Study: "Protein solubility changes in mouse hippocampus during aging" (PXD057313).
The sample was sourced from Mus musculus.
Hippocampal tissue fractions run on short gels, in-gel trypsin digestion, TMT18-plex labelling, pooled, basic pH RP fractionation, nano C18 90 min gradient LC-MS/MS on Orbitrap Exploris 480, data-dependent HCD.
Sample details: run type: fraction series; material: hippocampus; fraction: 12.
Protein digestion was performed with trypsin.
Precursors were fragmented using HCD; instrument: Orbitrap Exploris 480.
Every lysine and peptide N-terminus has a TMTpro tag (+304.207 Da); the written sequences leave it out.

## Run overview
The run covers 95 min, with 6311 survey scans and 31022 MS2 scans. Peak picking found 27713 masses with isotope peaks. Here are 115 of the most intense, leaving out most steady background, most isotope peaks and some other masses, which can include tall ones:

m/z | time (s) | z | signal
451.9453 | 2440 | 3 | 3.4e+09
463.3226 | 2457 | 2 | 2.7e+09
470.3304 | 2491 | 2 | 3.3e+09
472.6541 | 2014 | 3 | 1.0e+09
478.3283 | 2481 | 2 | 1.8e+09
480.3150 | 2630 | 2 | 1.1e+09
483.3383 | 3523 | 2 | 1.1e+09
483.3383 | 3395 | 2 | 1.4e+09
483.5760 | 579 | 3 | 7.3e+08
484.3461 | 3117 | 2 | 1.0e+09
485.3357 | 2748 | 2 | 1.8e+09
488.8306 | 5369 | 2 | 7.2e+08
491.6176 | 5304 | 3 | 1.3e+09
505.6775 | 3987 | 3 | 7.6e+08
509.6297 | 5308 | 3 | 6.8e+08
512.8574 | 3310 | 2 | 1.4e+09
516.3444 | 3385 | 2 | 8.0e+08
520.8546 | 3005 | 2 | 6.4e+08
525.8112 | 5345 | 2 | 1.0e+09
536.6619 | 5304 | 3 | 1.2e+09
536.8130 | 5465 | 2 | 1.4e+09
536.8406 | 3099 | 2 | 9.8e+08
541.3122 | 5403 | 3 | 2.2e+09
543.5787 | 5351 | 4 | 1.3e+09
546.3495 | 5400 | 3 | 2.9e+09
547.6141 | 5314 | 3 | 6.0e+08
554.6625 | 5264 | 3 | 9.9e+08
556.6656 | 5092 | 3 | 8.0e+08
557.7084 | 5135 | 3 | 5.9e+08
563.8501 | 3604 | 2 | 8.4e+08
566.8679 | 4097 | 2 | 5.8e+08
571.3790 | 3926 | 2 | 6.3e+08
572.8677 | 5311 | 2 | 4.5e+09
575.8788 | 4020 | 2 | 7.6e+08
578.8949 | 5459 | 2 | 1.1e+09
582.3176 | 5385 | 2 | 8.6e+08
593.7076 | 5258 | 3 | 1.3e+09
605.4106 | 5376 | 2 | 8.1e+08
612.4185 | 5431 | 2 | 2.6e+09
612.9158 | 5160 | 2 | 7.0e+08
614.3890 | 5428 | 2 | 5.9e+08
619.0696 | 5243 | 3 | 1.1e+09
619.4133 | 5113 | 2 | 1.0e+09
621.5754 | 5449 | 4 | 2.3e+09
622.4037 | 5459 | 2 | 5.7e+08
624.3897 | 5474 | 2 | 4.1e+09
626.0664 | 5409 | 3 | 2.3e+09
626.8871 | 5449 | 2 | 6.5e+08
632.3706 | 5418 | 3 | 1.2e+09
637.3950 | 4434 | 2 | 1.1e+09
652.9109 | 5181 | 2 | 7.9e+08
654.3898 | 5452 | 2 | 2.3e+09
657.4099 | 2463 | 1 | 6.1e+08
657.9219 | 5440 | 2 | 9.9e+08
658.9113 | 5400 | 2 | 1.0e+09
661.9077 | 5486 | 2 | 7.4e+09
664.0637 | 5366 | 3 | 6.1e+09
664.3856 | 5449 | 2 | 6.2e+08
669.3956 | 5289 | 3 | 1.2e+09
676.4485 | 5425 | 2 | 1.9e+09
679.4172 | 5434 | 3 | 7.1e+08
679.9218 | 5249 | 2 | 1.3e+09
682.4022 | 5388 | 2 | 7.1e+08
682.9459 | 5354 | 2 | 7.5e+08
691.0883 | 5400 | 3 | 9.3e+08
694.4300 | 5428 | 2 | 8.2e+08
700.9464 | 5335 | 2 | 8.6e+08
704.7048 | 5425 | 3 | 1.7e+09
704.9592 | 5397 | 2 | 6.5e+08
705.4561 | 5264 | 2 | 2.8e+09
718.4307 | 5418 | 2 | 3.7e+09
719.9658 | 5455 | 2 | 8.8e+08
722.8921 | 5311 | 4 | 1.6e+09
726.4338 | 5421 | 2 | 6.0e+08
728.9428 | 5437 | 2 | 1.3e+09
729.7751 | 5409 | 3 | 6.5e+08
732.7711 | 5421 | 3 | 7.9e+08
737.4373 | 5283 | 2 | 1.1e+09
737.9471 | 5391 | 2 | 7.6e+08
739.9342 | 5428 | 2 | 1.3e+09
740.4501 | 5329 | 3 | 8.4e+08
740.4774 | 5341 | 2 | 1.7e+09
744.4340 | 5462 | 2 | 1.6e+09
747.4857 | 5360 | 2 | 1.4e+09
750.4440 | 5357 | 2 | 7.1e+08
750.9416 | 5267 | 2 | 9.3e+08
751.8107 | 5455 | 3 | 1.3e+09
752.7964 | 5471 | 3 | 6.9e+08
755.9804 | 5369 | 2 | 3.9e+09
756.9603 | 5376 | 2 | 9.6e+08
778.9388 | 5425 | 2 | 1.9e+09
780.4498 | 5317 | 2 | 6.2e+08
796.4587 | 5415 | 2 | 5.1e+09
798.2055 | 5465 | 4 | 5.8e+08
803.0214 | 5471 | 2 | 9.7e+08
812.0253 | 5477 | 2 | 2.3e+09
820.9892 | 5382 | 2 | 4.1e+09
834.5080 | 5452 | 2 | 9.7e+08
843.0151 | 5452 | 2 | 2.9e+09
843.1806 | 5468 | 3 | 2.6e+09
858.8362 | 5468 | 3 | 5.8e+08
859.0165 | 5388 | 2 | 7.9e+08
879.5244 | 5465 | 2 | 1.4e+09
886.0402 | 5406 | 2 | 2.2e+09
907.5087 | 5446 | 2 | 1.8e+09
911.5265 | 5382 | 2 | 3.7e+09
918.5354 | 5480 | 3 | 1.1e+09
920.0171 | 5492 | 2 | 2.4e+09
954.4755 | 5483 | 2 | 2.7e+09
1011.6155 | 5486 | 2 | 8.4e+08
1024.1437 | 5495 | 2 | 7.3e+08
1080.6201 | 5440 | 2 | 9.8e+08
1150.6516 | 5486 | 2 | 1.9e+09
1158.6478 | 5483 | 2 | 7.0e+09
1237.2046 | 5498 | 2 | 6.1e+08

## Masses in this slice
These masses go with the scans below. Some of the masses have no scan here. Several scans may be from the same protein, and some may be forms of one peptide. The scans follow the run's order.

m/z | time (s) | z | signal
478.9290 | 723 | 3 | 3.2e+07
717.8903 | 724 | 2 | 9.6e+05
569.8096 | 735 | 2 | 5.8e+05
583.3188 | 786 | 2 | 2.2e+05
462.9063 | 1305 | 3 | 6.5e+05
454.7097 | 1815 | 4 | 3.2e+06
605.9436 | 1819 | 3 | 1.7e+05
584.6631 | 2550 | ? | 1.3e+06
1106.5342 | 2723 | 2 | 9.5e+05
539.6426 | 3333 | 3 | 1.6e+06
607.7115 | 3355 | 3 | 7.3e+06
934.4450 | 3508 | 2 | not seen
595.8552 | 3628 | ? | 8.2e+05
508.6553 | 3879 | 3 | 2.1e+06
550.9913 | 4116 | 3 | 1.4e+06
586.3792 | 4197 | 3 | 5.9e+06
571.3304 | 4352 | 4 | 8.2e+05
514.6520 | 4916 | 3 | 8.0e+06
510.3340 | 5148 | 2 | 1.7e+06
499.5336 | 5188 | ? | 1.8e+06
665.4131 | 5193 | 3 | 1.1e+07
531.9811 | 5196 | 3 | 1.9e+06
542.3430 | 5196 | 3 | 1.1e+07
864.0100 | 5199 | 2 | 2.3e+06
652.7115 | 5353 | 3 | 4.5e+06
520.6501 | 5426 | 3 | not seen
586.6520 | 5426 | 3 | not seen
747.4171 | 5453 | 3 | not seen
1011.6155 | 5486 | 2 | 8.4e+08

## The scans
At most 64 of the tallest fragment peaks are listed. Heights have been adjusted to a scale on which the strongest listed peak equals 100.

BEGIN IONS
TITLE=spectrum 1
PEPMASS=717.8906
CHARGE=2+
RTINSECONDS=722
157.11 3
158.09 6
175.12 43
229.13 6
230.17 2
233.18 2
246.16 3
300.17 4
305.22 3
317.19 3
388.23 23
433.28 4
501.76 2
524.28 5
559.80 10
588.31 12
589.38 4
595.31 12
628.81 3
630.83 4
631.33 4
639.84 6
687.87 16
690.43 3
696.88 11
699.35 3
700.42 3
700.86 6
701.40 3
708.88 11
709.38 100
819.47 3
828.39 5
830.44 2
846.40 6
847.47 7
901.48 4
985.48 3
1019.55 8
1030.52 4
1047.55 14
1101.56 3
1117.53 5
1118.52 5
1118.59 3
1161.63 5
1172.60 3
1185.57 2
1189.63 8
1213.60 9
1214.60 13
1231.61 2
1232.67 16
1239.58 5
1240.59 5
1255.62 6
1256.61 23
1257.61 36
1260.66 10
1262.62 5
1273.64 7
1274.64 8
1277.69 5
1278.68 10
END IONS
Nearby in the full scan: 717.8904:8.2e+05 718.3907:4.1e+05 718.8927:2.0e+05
Ions assigned:
- 175.12: y1
- 246.16: y2
- 317.19: y3
- 388.23: y4
- 588.31: y6
- 846.40: y8
- 501.76: y9++
- 433.28: b1
- 589.38: b2
- 847.47: b4
- 1047.55: b6
- 524.28: b6++
- 1118.59: b7
- 559.80: b7++
- 1189.63: b8
- 595.31: b8++
- 1260.66: b9
- 630.83: b9++
- 157.11: y1-H2O
- 158.09: y1-NH3
- 229.13: y2-NH3
- 300.17: y3-NH3
- 699.35: y7-H2O
- 828.39: y8-H2O
- 985.48: y9-NH3
- 700.42: b3-H2O
- 701.40: b3-NH3
- 830.44: b4-NH3
- 901.48: b5-NH3
- 1030.52: b6-NH3
- 1101.56: b7-NH3
- 1172.60: b8-NH3
- 690.43: a3
- 819.47: a4
- 1019.55: a6
- 1161.63: a8
- 1232.67: a9
- 708.88: precursor-H2O++
- 709.38: precursor-NH3++
- 305.22: tag ion
- 631.33: b9++ iso1
Leading candidate: QREEAEAAAR (near certain, 99%)
Protein: Neurofilament heavy polypeptide (Nefh, P19246)

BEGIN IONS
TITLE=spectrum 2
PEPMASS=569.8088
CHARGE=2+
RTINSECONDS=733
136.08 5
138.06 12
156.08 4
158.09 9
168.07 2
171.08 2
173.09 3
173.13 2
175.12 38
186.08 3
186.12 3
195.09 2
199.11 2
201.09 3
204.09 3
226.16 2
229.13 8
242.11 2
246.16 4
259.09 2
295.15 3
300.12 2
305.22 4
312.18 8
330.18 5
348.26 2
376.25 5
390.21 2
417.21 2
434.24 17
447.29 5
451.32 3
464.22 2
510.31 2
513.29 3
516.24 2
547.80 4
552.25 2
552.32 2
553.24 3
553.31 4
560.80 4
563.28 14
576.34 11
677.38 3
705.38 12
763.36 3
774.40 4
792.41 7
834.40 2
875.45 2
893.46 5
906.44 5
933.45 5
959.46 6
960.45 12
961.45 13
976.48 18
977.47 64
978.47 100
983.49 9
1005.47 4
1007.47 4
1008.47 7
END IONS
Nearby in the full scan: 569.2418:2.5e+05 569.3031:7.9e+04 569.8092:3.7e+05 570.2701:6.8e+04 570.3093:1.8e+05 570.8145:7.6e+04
Ions assigned:
- 175.12: y1
- 246.16: y2
- 434.24: y4
- 563.28: y5
- 763.36: y7
- 376.25: b1
- 447.29: b2
- 576.34: b3
- 705.38: b4
- 792.41: b5
- 893.46: b6
- 158.09: y1-NH3
- 229.13: y2-NH3
- 330.18: y3-NH3
- 417.21: y4-NH3
- 774.40: b5-H2O
- 875.45: b6-H2O
- 348.26: a1
- 677.38: a4
- 560.80: precursor-H2O++
- 305.22: tag ion
Leading candidate: AAEESTAR (near certain, 99%)
Protein: Frmpd3 (Frmpd3, A0A3G0YW97)

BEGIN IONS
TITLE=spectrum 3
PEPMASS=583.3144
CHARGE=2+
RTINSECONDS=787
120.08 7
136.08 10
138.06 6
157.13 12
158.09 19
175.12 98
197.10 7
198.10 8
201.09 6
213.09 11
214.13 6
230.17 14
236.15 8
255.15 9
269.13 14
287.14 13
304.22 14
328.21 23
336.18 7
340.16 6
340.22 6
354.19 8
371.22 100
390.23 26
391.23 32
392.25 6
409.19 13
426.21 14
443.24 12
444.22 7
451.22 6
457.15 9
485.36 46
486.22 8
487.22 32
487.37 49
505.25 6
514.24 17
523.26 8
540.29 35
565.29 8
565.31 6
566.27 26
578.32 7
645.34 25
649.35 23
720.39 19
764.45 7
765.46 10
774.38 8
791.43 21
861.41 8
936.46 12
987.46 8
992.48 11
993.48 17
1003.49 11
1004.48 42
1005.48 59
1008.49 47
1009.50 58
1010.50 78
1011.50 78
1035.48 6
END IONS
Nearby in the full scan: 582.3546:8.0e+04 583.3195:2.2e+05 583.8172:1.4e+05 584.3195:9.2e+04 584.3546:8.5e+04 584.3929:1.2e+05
Ions assigned:
- 175.12: y1
- 645.34: y7
- 774.38: y8
- 392.25: b1
- 578.32: b3
- 649.35: b4
- 720.39: b5
- 791.43: b6
- 158.09: y1-NH3
- 287.14: y2-NH3
Leading candidate: SEGAAAAER (near certain, 99%)
Protein: Ubiquitin carboxyl-terminal hydrolase 8 (Usp8, Q80U87)

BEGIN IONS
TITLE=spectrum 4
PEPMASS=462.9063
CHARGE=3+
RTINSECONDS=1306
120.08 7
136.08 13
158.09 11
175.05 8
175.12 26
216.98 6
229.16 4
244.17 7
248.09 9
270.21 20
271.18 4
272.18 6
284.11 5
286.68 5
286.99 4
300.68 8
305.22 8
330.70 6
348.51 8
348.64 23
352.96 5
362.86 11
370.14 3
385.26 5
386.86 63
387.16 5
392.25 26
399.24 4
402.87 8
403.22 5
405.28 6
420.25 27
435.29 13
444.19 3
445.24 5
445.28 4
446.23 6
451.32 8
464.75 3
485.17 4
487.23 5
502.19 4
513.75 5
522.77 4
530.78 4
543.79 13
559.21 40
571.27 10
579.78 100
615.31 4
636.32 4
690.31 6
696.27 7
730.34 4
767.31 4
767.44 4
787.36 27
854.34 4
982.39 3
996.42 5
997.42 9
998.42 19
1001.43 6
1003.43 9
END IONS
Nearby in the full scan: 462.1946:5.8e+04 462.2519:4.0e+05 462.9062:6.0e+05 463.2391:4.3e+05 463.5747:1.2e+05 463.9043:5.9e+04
Ions assigned:
- 229.16: y2
- 615.31: y5
- 730.34: y6
- 787.36: y7
- 392.25: b1
- 300.68: b3++
- 464.75: b6++
- 579.78: b8++
- 636.32: b9++
- 445.28: b2-H2O
- 513.75: b7-NH3++
- 571.27: b8-NH3++
- 435.29: a2
- 387.16: DRD internal
- 444.19: GDRD internal
- 502.19: DRDD internal
- 305.22: tag ion
Leading candidate: SAHGDRDDLP (near certain, 99%)
Protein: Afadin- and alpha-actinin-binding protein (Ssx2ip, Q8VC66)

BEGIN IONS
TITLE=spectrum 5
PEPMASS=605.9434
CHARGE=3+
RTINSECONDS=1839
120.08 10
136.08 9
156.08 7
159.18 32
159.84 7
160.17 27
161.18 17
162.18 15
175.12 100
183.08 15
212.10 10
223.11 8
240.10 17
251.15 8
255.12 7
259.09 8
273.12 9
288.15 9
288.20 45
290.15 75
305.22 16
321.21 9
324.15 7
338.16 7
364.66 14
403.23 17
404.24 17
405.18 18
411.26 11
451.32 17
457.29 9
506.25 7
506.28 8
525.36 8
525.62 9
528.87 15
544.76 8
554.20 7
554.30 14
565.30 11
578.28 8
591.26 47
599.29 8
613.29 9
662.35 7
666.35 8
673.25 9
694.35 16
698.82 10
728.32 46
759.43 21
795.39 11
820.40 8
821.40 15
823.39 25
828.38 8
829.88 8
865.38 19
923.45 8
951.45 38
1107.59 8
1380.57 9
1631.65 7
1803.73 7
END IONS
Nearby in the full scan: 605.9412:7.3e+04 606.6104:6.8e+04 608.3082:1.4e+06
Ions assigned:
- 175.12: y1
- 290.15: y2
- 405.18: y3
- 591.26: y4
- 728.32: y5
- 364.66: y5++
- 865.38: y6
- 1380.57: y10
- 565.30: b2
- 694.35: b3
- 823.39: b4
- 951.45: b5
- 544.76: b6++
- 613.29: b7++
- 273.12: y2-NH3
- 666.35: a3
- 795.39: a4
- 923.45: a5
- 259.09: EE internal
- 324.15: HW internal
- 554.20: HWDD internal
- 305.22: tag ion
Leading candidate: MEEEQHHWDDR (near certain, 99%)
Protein: Zinc finger RNA-binding protein (Zfr, O88532)

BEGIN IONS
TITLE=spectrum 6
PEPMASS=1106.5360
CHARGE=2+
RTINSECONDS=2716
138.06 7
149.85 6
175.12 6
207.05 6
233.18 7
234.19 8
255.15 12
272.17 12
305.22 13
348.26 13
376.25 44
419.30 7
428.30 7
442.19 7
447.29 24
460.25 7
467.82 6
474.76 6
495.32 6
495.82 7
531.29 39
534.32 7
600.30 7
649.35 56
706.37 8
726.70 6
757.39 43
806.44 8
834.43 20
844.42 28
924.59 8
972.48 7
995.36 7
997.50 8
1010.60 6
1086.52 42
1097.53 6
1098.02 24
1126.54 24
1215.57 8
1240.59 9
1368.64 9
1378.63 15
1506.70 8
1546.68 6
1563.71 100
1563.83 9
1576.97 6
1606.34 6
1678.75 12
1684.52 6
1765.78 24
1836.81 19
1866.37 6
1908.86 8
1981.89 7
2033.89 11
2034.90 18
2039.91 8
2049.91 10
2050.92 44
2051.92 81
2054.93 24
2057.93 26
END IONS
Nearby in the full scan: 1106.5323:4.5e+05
Ions assigned:
- 175.12: y1
- 272.17: y2
- 460.25: y4
- 531.29: y5
- 757.39: y7
- 844.42: y8
- 972.48: y9
- 1086.52: y10
- 1215.57: y11
- 1378.63: y12
- 1506.70: y13
- 1563.71: y14
- 1678.75: y15
- 1765.78: y16
- 1836.81: y17
- 376.25: b1
- 447.29: b2
- 534.32: b3
- 649.35: b4
- 706.37: b5
- 834.43: b6
- 997.50: b7
- 1126.54: b8
- 1240.59: b9
- 1368.64: b10
- 255.15: y2-NH3
- 1546.68: y14-NH3
- 348.26: a1
- 419.30: a2
- 806.44: a6
- 1097.53: precursor-H2O++
- 1098.02: precursor-NH3++
- 442.19: QSPE internal
- 305.22: tag ion
Leading candidate: AASDGQYENQSPEATSPR (near certain, 99%)
Protein: Tensin-1 (Tns1, E9Q0S6)

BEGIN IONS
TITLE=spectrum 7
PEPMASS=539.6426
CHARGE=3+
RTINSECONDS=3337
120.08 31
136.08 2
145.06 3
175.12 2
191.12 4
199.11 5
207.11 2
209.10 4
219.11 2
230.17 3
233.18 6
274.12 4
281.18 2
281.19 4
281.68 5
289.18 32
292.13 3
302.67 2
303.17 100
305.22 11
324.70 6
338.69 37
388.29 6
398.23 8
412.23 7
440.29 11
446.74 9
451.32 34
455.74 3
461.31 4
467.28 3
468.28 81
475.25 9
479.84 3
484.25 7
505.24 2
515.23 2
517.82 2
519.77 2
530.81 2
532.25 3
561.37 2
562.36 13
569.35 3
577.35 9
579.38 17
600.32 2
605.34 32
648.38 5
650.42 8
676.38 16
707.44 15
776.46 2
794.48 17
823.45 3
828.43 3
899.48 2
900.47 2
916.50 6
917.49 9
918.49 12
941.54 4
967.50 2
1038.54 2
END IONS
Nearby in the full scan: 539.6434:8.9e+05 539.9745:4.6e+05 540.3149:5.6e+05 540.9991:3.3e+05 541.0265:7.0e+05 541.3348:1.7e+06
Ions assigned:
- 451.32: y1
- 579.38: y2
- 707.44: y3
- 794.48: y4
- 823.45: b4
- 412.23: b4++
- 455.74: b5++
- 1038.54: b6
- 519.77: b6++
- 561.37: y2-H2O
- 562.36: y2-NH3
- 281.68: y2-NH3++
- 776.46: y4-H2O
- 446.74: b5-H2O++
- 305.22: tag ion
Leading candidate: RM[Oxidation]TNSQQK (likely, 80%) / another sequence or form (long shot, 20%)
Protein: Cyclic AMP-dependent transcription factor ATF-6 alpha (Atf6, F6VAN0), if the peptide is right

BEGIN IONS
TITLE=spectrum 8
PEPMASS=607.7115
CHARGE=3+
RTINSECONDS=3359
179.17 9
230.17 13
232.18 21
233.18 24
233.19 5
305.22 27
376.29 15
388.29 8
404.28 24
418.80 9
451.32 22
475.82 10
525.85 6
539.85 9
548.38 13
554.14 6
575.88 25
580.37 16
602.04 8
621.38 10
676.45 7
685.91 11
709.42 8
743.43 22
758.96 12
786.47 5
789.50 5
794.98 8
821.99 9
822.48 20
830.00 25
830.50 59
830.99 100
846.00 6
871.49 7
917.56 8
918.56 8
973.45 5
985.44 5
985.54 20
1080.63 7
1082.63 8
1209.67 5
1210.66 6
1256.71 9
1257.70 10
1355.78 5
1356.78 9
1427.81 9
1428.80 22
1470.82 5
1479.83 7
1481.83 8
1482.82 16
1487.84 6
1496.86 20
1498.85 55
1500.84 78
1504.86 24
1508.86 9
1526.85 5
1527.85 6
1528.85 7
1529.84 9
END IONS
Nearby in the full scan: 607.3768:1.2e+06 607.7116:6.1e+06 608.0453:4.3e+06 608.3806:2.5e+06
Ions assigned:
- 451.32: y1
- 580.37: y2
- 743.43: y3
- 871.49: y4
- 985.54: y5
- 709.42: y6++
- 404.28: b1
- 418.80: b2++
- 475.82: b3++
- 539.85: b4++
- 621.38: b5++
- 685.91: b6++
- 376.29: a1
- 602.04: precursor-NH3+++
- 305.22: tag ion
Leading candidate: VKNQYEK (near certain, 99%)
Protein: Eukaryotic translation initiation factor 5B (Eif5b, Q05D44)

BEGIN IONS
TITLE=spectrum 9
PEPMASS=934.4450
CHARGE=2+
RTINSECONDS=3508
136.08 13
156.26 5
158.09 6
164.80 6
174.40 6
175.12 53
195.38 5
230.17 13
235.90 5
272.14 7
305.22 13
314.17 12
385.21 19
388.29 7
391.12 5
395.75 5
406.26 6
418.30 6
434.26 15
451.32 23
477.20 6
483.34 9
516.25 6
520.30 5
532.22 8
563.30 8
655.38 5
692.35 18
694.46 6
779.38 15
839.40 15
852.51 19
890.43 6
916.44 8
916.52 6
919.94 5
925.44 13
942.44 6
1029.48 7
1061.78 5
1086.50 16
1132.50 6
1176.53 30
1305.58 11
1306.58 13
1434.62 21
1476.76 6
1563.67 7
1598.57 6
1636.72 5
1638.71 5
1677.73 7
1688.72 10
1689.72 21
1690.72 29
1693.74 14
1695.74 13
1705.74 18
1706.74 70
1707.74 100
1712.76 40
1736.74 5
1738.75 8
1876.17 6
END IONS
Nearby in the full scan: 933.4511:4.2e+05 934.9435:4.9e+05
Ions assigned:
- 175.12: y1
- 839.40: y8
- 1176.53: y11
- 1305.58: y12
- 1434.62: y13
- 434.26: b1
- 563.30: b2
- 692.35: b3
- 779.38: b4
- 942.44: b5
- 1029.48: b6
- 1086.50: b7
- 1306.58: b9
- 158.09: y1-NH3
- 272.14: y2-NH3
- 406.26: a1
- 925.44: precursor-H2O++
- 136.08: Y immonium
- 305.22: tag ion
Leading candidate: EEESYSGYGSSVNR (near certain, 99%)
Protein: RNA-binding protein 12B-A (Rbm12b1, Q80YR9) (or a close relative)

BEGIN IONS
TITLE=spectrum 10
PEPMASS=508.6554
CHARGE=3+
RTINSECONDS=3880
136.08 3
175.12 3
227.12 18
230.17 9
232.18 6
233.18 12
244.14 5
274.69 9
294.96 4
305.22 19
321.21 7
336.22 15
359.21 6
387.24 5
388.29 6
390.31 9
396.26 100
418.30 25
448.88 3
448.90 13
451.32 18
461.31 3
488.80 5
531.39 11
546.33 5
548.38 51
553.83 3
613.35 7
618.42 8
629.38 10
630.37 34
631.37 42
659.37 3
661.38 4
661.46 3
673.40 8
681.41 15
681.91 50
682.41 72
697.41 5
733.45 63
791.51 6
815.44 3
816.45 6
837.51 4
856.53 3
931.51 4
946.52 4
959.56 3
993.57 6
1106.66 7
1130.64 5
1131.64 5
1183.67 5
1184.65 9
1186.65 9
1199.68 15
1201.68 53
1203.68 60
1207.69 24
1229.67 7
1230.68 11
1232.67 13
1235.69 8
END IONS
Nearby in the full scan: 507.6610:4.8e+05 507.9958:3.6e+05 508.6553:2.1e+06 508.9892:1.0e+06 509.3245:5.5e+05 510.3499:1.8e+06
Ions assigned:
- 451.32: y1
- 548.38: y2
- 274.69: y2++
- 791.51: y4
- 396.26: y4++
- 993.57: y6
- 1106.66: y7
- 553.83: y7++
- 418.30: b1
- 531.39: b2
- 618.42: b3
- 733.45: b4
- 488.80: b6++
- 959.56: b6-NH3
- 390.31: a1
- 305.22: tag ion
Leading candidate: LLSDSRPK (near certain, 99%)
Protein: Protein RRP5 homolog (Pdcd11, Q6NS46)

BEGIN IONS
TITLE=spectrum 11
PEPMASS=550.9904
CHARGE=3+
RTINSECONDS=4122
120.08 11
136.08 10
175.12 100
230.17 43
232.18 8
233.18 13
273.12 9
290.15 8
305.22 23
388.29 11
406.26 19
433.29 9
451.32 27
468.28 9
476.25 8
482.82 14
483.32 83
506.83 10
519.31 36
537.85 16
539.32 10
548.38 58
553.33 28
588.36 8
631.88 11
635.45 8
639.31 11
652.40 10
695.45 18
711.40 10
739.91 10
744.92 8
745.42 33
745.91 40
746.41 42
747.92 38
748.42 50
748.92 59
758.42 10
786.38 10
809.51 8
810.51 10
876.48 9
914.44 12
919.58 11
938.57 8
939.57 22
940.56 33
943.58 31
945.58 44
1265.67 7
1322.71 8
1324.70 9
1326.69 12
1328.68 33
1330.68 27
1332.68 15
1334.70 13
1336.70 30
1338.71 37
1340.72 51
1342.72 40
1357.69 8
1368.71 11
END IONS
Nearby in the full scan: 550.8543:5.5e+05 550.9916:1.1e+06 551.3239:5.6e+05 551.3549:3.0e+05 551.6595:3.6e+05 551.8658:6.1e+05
Ions assigned:
- 175.12: y1
- 290.15: y2
- 476.25: y4
- 639.31: y5
- 786.38: y6
- 914.44: y7
- 433.29: b2++
- 506.83: b3++
- 588.36: b4++
- 631.88: b5++
- 273.12: y2-NH3
- 120.08: F immonium
- 136.08: Y immonium
- 305.22: tag ion
Leading candidate: KQFYSVDR (near certain, 99%)
Protein: 1-phosphatidylinositol 4,5-bisphosphate phosphodiesterase gamma-1 (Plcg1, Q62077)

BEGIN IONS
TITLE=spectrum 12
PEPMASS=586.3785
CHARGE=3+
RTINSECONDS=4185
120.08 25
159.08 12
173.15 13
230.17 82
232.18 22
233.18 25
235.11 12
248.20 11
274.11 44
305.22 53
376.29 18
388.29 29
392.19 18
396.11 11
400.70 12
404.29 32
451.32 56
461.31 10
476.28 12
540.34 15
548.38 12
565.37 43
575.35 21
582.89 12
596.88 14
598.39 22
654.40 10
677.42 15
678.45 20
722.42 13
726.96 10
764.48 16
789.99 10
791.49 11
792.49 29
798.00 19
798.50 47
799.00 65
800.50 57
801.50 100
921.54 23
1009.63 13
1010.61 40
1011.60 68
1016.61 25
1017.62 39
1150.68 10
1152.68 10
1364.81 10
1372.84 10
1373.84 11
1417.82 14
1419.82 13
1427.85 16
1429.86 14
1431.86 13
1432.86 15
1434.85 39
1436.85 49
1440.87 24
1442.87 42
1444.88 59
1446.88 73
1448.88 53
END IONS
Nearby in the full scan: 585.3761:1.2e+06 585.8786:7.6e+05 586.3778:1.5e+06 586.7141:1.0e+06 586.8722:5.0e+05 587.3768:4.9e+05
Ions assigned:
- 451.32: y1
- 565.37: y2
- 678.45: y3
- 792.49: y4
- 921.54: y5
- 677.42: y6++
- 404.29: b1
- 540.34: b4++
- 596.88: b5++
- 376.29: a1
- 305.22: tag ion
Leading candidate: VKENLNK (near certain, 99%)
Protein: FMR1-interacting protein NUFIP2 (Nufip2, Q5F2E7)

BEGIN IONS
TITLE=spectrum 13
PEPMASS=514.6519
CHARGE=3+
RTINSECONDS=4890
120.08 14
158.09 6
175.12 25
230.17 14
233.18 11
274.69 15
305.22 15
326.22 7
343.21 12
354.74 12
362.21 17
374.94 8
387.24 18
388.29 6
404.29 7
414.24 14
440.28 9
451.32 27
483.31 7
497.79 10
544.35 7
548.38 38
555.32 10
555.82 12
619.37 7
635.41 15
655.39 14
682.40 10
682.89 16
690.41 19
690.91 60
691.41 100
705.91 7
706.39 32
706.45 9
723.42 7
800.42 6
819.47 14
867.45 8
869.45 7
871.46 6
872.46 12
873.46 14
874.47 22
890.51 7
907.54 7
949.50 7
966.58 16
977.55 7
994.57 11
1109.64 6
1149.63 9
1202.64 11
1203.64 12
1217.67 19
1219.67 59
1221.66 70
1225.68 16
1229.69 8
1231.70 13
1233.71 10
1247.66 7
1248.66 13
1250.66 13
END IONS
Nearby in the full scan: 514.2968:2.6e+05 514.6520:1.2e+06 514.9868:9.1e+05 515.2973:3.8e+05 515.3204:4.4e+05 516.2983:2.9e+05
Ions assigned:
- 451.32: y1
- 548.38: y2
- 274.69: y2++
- 635.41: y3
- 706.45: y4
- 723.42: b3
- 362.21: b3++
- 907.54: b5
- 994.57: b6
- 497.79: b6++
- 706.39: b3-NH3
- 819.47: b4-NH3
- 890.51: b5-NH3
- 977.55: b6-NH3
- 966.58: a6
- 120.08: F immonium
- 305.22: tag ion
Leading candidate: FRDIASPK (near certain, 98%)
Protein: Cartilage acidic protein 1 (Crtac1, Q8R555)

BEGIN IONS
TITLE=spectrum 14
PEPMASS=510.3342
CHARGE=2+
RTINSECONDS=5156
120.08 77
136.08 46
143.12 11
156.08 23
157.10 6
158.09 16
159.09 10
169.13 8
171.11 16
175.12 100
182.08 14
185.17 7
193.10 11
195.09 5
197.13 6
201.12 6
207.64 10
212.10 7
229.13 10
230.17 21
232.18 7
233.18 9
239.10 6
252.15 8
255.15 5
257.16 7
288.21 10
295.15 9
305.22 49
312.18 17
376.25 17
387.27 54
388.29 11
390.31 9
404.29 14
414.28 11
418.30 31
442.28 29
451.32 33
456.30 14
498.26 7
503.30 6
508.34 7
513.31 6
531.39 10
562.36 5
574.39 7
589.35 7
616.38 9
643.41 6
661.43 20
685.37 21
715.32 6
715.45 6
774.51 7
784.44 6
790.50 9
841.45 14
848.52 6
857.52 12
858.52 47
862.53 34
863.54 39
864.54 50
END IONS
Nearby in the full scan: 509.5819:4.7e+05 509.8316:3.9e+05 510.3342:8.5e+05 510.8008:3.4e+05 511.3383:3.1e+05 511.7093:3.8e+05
Ions assigned:
- 175.12: y1
- 503.30: y5
- 616.38: y6
- 404.29: b1
- 574.39: b3
- 661.43: b4
- 774.51: b5
- 158.09: y1-NH3
- 229.13: y2-NH3
- 643.41: b4-H2O
- 305.22: tag ion
Leading candidate: VLGSLAR (very likely, 85%) / another sequence or form (long shot, 15%)
Protein: Carbohydrate deacetylase (Ydjc, Q14BV6)

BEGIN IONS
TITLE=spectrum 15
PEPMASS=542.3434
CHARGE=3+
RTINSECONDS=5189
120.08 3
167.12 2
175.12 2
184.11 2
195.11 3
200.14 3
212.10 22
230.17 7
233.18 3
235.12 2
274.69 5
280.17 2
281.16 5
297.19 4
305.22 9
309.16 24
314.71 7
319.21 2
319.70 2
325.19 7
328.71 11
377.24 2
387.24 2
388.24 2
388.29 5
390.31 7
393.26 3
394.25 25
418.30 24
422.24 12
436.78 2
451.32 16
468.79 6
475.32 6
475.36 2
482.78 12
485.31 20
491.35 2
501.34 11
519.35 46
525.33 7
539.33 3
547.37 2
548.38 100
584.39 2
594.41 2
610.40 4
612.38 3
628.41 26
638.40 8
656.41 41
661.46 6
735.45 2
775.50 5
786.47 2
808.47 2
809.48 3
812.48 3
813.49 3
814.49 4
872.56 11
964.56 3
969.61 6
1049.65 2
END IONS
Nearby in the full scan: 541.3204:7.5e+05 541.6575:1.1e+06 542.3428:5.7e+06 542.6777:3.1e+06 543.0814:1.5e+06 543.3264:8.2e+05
Ions assigned:
- 451.32: y1
- 548.38: y2
- 274.69: y2++
- 661.46: y3
- 775.50: y4
- 872.56: y5
- 436.78: y5++
- 969.61: y6
- 485.31: y6++
- 418.30: b1
- 519.35: b2
- 656.41: b3
- 328.71: b3++
- 377.24: b4++
- 964.56: b6
- 482.78: b6++
- 539.33: b7++
- 501.34: b2-H2O
- 638.40: b3-H2O
- 319.70: b3-H2O++
- 735.45: b4-H2O
- 390.31: a1
- 491.35: a2
- 628.41: a3
- 167.12: PP-CO internal
- 184.11: PN-CO internal
- 195.11: PP internal
- 212.10: PN internal
- 235.12: HP internal
- 309.16: PPN internal
- 325.19: PNI internal
- 422.24: PPNI internal
- 305.22: tag ion
Leading candidate: LTHPPNIPK (near certain, 99%)
Protein: Gamma-aminobutyric acid receptor subunit alpha-5 (Gabra5, Q8BHJ7)

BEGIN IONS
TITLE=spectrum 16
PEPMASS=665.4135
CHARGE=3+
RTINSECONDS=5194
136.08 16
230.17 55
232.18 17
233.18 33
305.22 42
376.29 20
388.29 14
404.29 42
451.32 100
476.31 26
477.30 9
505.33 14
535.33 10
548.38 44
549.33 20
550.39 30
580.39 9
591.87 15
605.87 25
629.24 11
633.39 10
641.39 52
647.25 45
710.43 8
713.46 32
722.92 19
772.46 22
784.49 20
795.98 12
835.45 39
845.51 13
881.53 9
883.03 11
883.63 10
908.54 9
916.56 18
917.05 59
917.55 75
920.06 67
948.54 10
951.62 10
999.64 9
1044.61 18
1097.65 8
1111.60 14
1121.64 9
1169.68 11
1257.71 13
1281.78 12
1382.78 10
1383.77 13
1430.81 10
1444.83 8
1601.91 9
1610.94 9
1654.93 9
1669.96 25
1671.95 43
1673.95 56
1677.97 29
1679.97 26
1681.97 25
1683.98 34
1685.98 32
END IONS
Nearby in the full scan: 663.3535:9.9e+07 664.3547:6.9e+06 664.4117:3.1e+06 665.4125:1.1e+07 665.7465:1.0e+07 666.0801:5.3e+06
Ions assigned:
- 451.32: y1
- 550.39: y2
- 713.46: y3
- 784.49: y4
- 1257.71: y9
- 477.30: b3++
- 1097.65: b5
- 549.33: b5++
- 605.87: b6++
- 1281.78: b7
- 641.39: b7++
- 1444.83: b8
- 722.92: b8++
- 772.46: b9++
- 136.08: Y immonium
- 305.22: tag ion
Leading candidate: KSEGSLAYVK (near certain, 99%)
Protein: Exocyst complex component 2 (Exoc2, Q9D4H1)

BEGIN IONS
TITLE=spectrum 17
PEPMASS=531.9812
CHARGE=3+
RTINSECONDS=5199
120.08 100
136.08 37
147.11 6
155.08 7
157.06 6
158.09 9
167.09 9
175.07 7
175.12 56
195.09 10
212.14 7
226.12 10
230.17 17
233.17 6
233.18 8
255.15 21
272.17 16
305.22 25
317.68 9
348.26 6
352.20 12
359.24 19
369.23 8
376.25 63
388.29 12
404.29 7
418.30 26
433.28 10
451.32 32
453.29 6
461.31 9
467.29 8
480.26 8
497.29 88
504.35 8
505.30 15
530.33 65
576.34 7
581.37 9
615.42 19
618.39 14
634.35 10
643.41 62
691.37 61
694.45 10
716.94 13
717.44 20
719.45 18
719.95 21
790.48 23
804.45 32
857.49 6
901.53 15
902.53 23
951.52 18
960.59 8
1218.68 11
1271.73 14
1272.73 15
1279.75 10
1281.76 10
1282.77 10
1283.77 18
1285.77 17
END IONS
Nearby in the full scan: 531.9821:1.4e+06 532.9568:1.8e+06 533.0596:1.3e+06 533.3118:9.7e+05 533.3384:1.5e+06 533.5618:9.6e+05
Ions assigned:
- 175.12: y1
- 272.17: y2
- 497.29: y4
- 634.35: y5
- 317.68: y5++
- 691.37: y6
- 804.45: y7
- 951.52: y8
- 1218.68: y11
- 376.25: b1
- 530.33: b3
- 643.41: b4
- 790.48: b5
- 960.59: b7
- 158.09: y1-NH3
- 255.15: y2-NH3
- 480.26: y4-NH3
- 348.26: a1
- 615.42: a4
- 155.08: PG internal
- 167.09: GH-CO internal
- 195.09: GH internal
- 226.12: PQ internal
- 120.08: F immonium
- 305.22: tag ion
Leading candidate: APGIFLGHPQPR (near certain, 99%)
Protein: Plexin-A3 (Plxna3, P70208)

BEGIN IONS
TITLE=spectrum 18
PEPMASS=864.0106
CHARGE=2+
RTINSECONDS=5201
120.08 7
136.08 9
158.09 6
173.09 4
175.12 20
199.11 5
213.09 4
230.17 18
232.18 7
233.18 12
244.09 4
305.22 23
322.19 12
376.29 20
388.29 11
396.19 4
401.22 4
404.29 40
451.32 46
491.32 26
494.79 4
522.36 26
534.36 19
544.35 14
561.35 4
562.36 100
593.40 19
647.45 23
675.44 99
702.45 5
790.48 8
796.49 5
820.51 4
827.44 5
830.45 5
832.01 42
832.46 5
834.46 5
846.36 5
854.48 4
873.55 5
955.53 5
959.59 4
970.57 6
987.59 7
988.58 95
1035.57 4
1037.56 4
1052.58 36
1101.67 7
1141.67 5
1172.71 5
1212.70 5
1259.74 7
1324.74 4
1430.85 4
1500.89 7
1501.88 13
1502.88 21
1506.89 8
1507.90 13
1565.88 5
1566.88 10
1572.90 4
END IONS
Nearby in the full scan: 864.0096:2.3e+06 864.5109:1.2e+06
Ions assigned:
- 451.32: y1
- 522.36: y2
- 593.40: y3
- 854.48: y5
- 955.53: y6
- 1052.58: y7
- 404.29: b1
- 491.32: b2
- 562.36: b3
- 675.44: b4
- 873.55: b6
- 987.59: b7
- 790.48: y5-CH4SO
- 988.58: y7-CH4SO
- 1101.67: y8-CH4SO
- 1172.71: y9-CH4SO
- 1259.74: y10-CH4SO
- 544.35: b3-H2O
- 970.57: b7-NH3
- 1141.67: b9-CH4SO
- 1212.70: b10-CH4SO
- 376.29: a1
- 534.36: a3
- 647.45: a4
- 959.59: a7
- 832.01: precursor-CH4SO++
- 199.11: PT internal
- 305.22: tag ion
Leading candidate: VSAIPTNM[Oxidation]AAK (near certain, 99%)
Protein: Zinc finger RNA-binding protein (Zfr, O88532)

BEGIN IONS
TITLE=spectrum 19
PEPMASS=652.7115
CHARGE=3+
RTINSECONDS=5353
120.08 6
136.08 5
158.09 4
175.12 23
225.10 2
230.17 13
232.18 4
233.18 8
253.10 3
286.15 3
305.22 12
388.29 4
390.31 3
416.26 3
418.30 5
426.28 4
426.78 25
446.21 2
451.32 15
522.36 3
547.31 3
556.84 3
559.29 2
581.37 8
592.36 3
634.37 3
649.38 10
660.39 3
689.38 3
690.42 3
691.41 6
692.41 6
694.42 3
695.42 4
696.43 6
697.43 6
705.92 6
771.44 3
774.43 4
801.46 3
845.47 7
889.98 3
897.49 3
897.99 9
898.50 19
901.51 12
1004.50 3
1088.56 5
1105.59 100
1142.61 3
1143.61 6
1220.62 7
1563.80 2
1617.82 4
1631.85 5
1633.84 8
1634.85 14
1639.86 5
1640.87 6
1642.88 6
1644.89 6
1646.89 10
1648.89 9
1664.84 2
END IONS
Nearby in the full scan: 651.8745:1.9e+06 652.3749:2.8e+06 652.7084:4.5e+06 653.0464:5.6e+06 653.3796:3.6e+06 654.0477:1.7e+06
Ions assigned:
- 175.12: y1
- 416.26: y3
- 689.38: y6
- 1004.50: y8
- 634.37: b5++
- 158.09: y1-NH3
- 305.22: tag ion
Leading candidate: NTKWEMAAQLR (toss-up, 40%) / another sequence or form (toss-up, 60%)
Protein: Neurofilament heavy polypeptide (Nefh, P19246), if the peptide is right

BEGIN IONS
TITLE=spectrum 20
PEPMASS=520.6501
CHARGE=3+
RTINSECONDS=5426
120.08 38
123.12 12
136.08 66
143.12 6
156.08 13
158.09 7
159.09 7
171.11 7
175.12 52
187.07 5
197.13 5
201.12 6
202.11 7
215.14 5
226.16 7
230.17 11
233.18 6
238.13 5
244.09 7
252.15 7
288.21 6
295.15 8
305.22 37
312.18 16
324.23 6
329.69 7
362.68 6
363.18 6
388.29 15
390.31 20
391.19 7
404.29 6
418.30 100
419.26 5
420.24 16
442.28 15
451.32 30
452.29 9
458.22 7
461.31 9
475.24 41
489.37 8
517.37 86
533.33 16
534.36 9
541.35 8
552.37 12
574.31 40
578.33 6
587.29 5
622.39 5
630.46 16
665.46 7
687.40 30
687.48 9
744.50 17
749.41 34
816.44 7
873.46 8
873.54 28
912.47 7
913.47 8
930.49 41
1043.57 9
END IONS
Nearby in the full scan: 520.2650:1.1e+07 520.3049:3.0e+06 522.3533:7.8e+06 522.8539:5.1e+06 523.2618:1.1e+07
Ions assigned:
- 175.12: y1
- 312.18: y2
- 475.24: y3
- 238.13: y3++
- 574.31: y4
- 687.40: y5
- 816.44: y6
- 873.46: y7
- 930.49: y8
- 1043.57: y9
- 418.30: b1
- 517.37: b2
- 630.46: b3
- 687.48: b4
- 744.50: b5
- 873.54: b6
- 158.09: y1-NH3
- 295.15: y2-NH3
- 458.22: y3-NH3
- 912.47: y8-H2O
- 390.31: a1
- 489.37: a2
- 143.12: LG-CO internal
- 171.11: LG internal
- 187.07: GE internal
- 244.09: GGE internal
- 136.08: Y immonium
- 305.22: tag ion
- 913.47: y8-H2O iso1
Leading candidate: LVLGGELVYHR (near certain, 99%)
Protein: Mitochondrial import receptor subunit TOM40B (Tomm40l, Q9CZR3)

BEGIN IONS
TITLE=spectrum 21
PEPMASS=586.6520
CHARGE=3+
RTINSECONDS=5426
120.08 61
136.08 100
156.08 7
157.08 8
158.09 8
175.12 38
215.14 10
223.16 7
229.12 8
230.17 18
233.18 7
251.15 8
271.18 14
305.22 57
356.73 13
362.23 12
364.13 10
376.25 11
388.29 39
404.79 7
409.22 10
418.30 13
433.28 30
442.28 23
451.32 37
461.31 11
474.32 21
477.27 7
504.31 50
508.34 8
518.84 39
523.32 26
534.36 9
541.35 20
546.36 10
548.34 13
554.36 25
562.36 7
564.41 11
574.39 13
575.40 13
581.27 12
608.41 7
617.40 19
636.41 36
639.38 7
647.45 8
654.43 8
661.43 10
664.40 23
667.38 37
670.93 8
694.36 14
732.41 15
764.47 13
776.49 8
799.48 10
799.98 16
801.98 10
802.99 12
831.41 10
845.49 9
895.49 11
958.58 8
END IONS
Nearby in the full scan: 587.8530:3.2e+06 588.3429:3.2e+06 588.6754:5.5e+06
Ions assigned:
- 175.12: y1
- 409.22: y3
- 581.27: y5
- 694.36: y6
- 831.41: y7
- 376.25: b1
- 433.28: b2
- 546.36: b3
- 617.40: b4
- 764.47: b5
- 158.09: y1-NH3
- 120.08: F immonium
- 136.08: Y immonium
- 305.22: tag ion
Leading candidate: AGIAFYHLGDYAR (near certain, 99%)
Protein: Tetratricopeptide repeat protein 9B (Ttc9b, Q9D6E4)

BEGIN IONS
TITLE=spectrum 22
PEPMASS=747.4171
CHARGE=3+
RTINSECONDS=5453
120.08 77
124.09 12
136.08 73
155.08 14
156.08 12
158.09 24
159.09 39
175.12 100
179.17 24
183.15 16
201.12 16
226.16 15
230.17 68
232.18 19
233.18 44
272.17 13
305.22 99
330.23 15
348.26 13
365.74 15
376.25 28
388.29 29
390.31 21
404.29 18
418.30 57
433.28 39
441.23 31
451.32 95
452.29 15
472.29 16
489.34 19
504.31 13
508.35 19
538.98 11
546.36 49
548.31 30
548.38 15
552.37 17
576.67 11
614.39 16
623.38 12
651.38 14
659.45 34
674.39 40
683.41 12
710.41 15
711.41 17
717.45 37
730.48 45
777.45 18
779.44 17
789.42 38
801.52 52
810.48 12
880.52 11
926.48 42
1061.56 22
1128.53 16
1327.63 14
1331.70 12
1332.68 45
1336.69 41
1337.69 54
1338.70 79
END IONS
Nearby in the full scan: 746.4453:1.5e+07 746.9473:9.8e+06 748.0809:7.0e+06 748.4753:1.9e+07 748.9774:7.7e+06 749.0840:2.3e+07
Ions assigned:
- 175.12: y1
- 472.29: y4
- 674.39: y6
- 789.42: y7
- 926.48: y8
- 433.28: b1
- 546.36: b2
- 659.45: b3
- 730.48: b4
- 801.52: b5
- 158.09: y1-NH3
- 305.22: tag ion
Leading candidate: QLLAALAQSNHDTTPTVR (near certain, 99%)
Protein: Pannexin-2 (Panx2, Q6IMP4)

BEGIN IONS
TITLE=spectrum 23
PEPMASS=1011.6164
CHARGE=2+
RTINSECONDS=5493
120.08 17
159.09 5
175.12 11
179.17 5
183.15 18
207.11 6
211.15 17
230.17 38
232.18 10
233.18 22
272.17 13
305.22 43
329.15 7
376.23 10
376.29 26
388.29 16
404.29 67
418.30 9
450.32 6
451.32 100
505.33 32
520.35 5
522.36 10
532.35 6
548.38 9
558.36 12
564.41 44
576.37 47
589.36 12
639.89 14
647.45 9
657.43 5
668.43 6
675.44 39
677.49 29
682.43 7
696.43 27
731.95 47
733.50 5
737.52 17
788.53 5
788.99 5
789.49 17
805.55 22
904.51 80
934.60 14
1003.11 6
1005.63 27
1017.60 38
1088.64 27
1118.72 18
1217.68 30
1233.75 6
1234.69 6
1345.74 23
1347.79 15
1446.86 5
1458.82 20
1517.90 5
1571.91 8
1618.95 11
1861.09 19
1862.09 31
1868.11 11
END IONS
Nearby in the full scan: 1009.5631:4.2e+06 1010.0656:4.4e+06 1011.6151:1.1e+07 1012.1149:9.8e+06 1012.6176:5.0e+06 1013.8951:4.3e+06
Ions assigned:
- 451.32: y1
- 564.41: y2
- 677.49: y3
- 805.55: y4
- 934.60: y5
- 1005.63: y6
- 1118.72: y7
- 1233.75: y8
- 1347.79: y9
- 1446.86: y10
- 1517.90: y11
- 1618.95: y12
- 404.29: b1
- 505.33: b2
- 576.37: b3
- 675.44: b4
- 789.49: b5
- 904.51: b6
- 1017.60: b7
- 1088.64: b8
- 1217.68: b9
- 1345.74: b10
- 1458.82: b11
- 1571.91: b12
- 788.53: y4-NH3
- 558.36: b3-H2O
- 657.43: b4-H2O
- 376.29: a1
- 548.38: a3
- 647.45: a4
- 1003.11: precursor-NH3++
- 329.15: VND internal
- 305.22: tag ion
Leading candidate: VTAVNDIAEQLLK (near certain, 99%)
Protein: Spectrin beta chain (Sptbn2, Q68FG2)

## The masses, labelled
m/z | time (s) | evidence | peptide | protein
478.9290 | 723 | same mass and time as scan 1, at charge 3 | QREEAEAAAR | Nefh
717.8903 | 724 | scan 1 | QREEAEAAAR | Nefh
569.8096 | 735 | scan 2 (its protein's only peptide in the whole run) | AAEESTAR | Frmpd3 (rests on one peptide)
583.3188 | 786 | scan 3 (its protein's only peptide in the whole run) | SEGAAAAER | Usp8 (rests on one peptide)
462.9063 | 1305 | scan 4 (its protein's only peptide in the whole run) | SAHGDRDDLP | Ssx2ip (rests on one peptide)
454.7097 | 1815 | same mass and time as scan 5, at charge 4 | MEEEQHHWDDR | Zfr
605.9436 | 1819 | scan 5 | MEEEQHHWDDR | Zfr
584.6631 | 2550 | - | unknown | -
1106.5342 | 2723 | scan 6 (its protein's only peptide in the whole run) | AASDGQYENQSPEATSPR | Tns1 (rests on one peptide)
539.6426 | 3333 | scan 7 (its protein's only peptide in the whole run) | RM[Oxidation]TNSQQK (uncertain) | Atf6, if the peptide is right (rests on one peptide)
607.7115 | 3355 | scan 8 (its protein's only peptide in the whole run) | VKNQYEK | Eif5b (rests on one peptide)
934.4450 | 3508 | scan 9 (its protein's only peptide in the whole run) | EEESYSGYGSSVNR | Rbm12b1 (or a close relative) (rests on one peptide)
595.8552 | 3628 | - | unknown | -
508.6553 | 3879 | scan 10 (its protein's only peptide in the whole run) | LLSDSRPK | Pdcd11 (rests on one peptide)
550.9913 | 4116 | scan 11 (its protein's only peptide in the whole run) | KQFYSVDR | Plcg1 (rests on one peptide)
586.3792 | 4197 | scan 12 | VKENLNK | Nufip2
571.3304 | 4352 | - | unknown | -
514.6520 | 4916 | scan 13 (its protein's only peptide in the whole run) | FRDIASPK | Crtac1 (rests on one peptide)
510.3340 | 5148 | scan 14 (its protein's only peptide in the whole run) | VLGSLAR | Ydjc (rests on one peptide)
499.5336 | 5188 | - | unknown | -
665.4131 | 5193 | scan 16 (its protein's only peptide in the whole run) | KSEGSLAYVK | Exoc2 (rests on one peptide)
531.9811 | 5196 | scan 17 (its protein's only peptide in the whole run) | APGIFLGHPQPR | Plxna3 (rests on one peptide)
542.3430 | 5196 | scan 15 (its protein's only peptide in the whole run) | LTHPPNIPK | Gabra5 (rests on one peptide)
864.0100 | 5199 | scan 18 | VSAIPTNM[Oxidation]AAK | Zfr
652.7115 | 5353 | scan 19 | NTKWEMAAQLR (only a guess) | Nefh, if the peptide is right
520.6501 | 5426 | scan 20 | LVLGGELVYHR | Tomm40l
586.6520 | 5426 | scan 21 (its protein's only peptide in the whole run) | AGIAFYHLGDYAR | Ttc9b (rests on one peptide)
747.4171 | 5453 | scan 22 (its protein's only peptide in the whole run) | QLLAALAQSNHDTTPTVR | Panx2 (rests on one peptide)
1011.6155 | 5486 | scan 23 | VTAVNDIAEQLLK | Sptbn2

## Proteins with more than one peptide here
- Scans 5 and 18: 2 peptides of Zinc finger RNA-binding protein (Zfr, O88532). These scans cover residues 485-495 and 671-681 of its 1074 residues.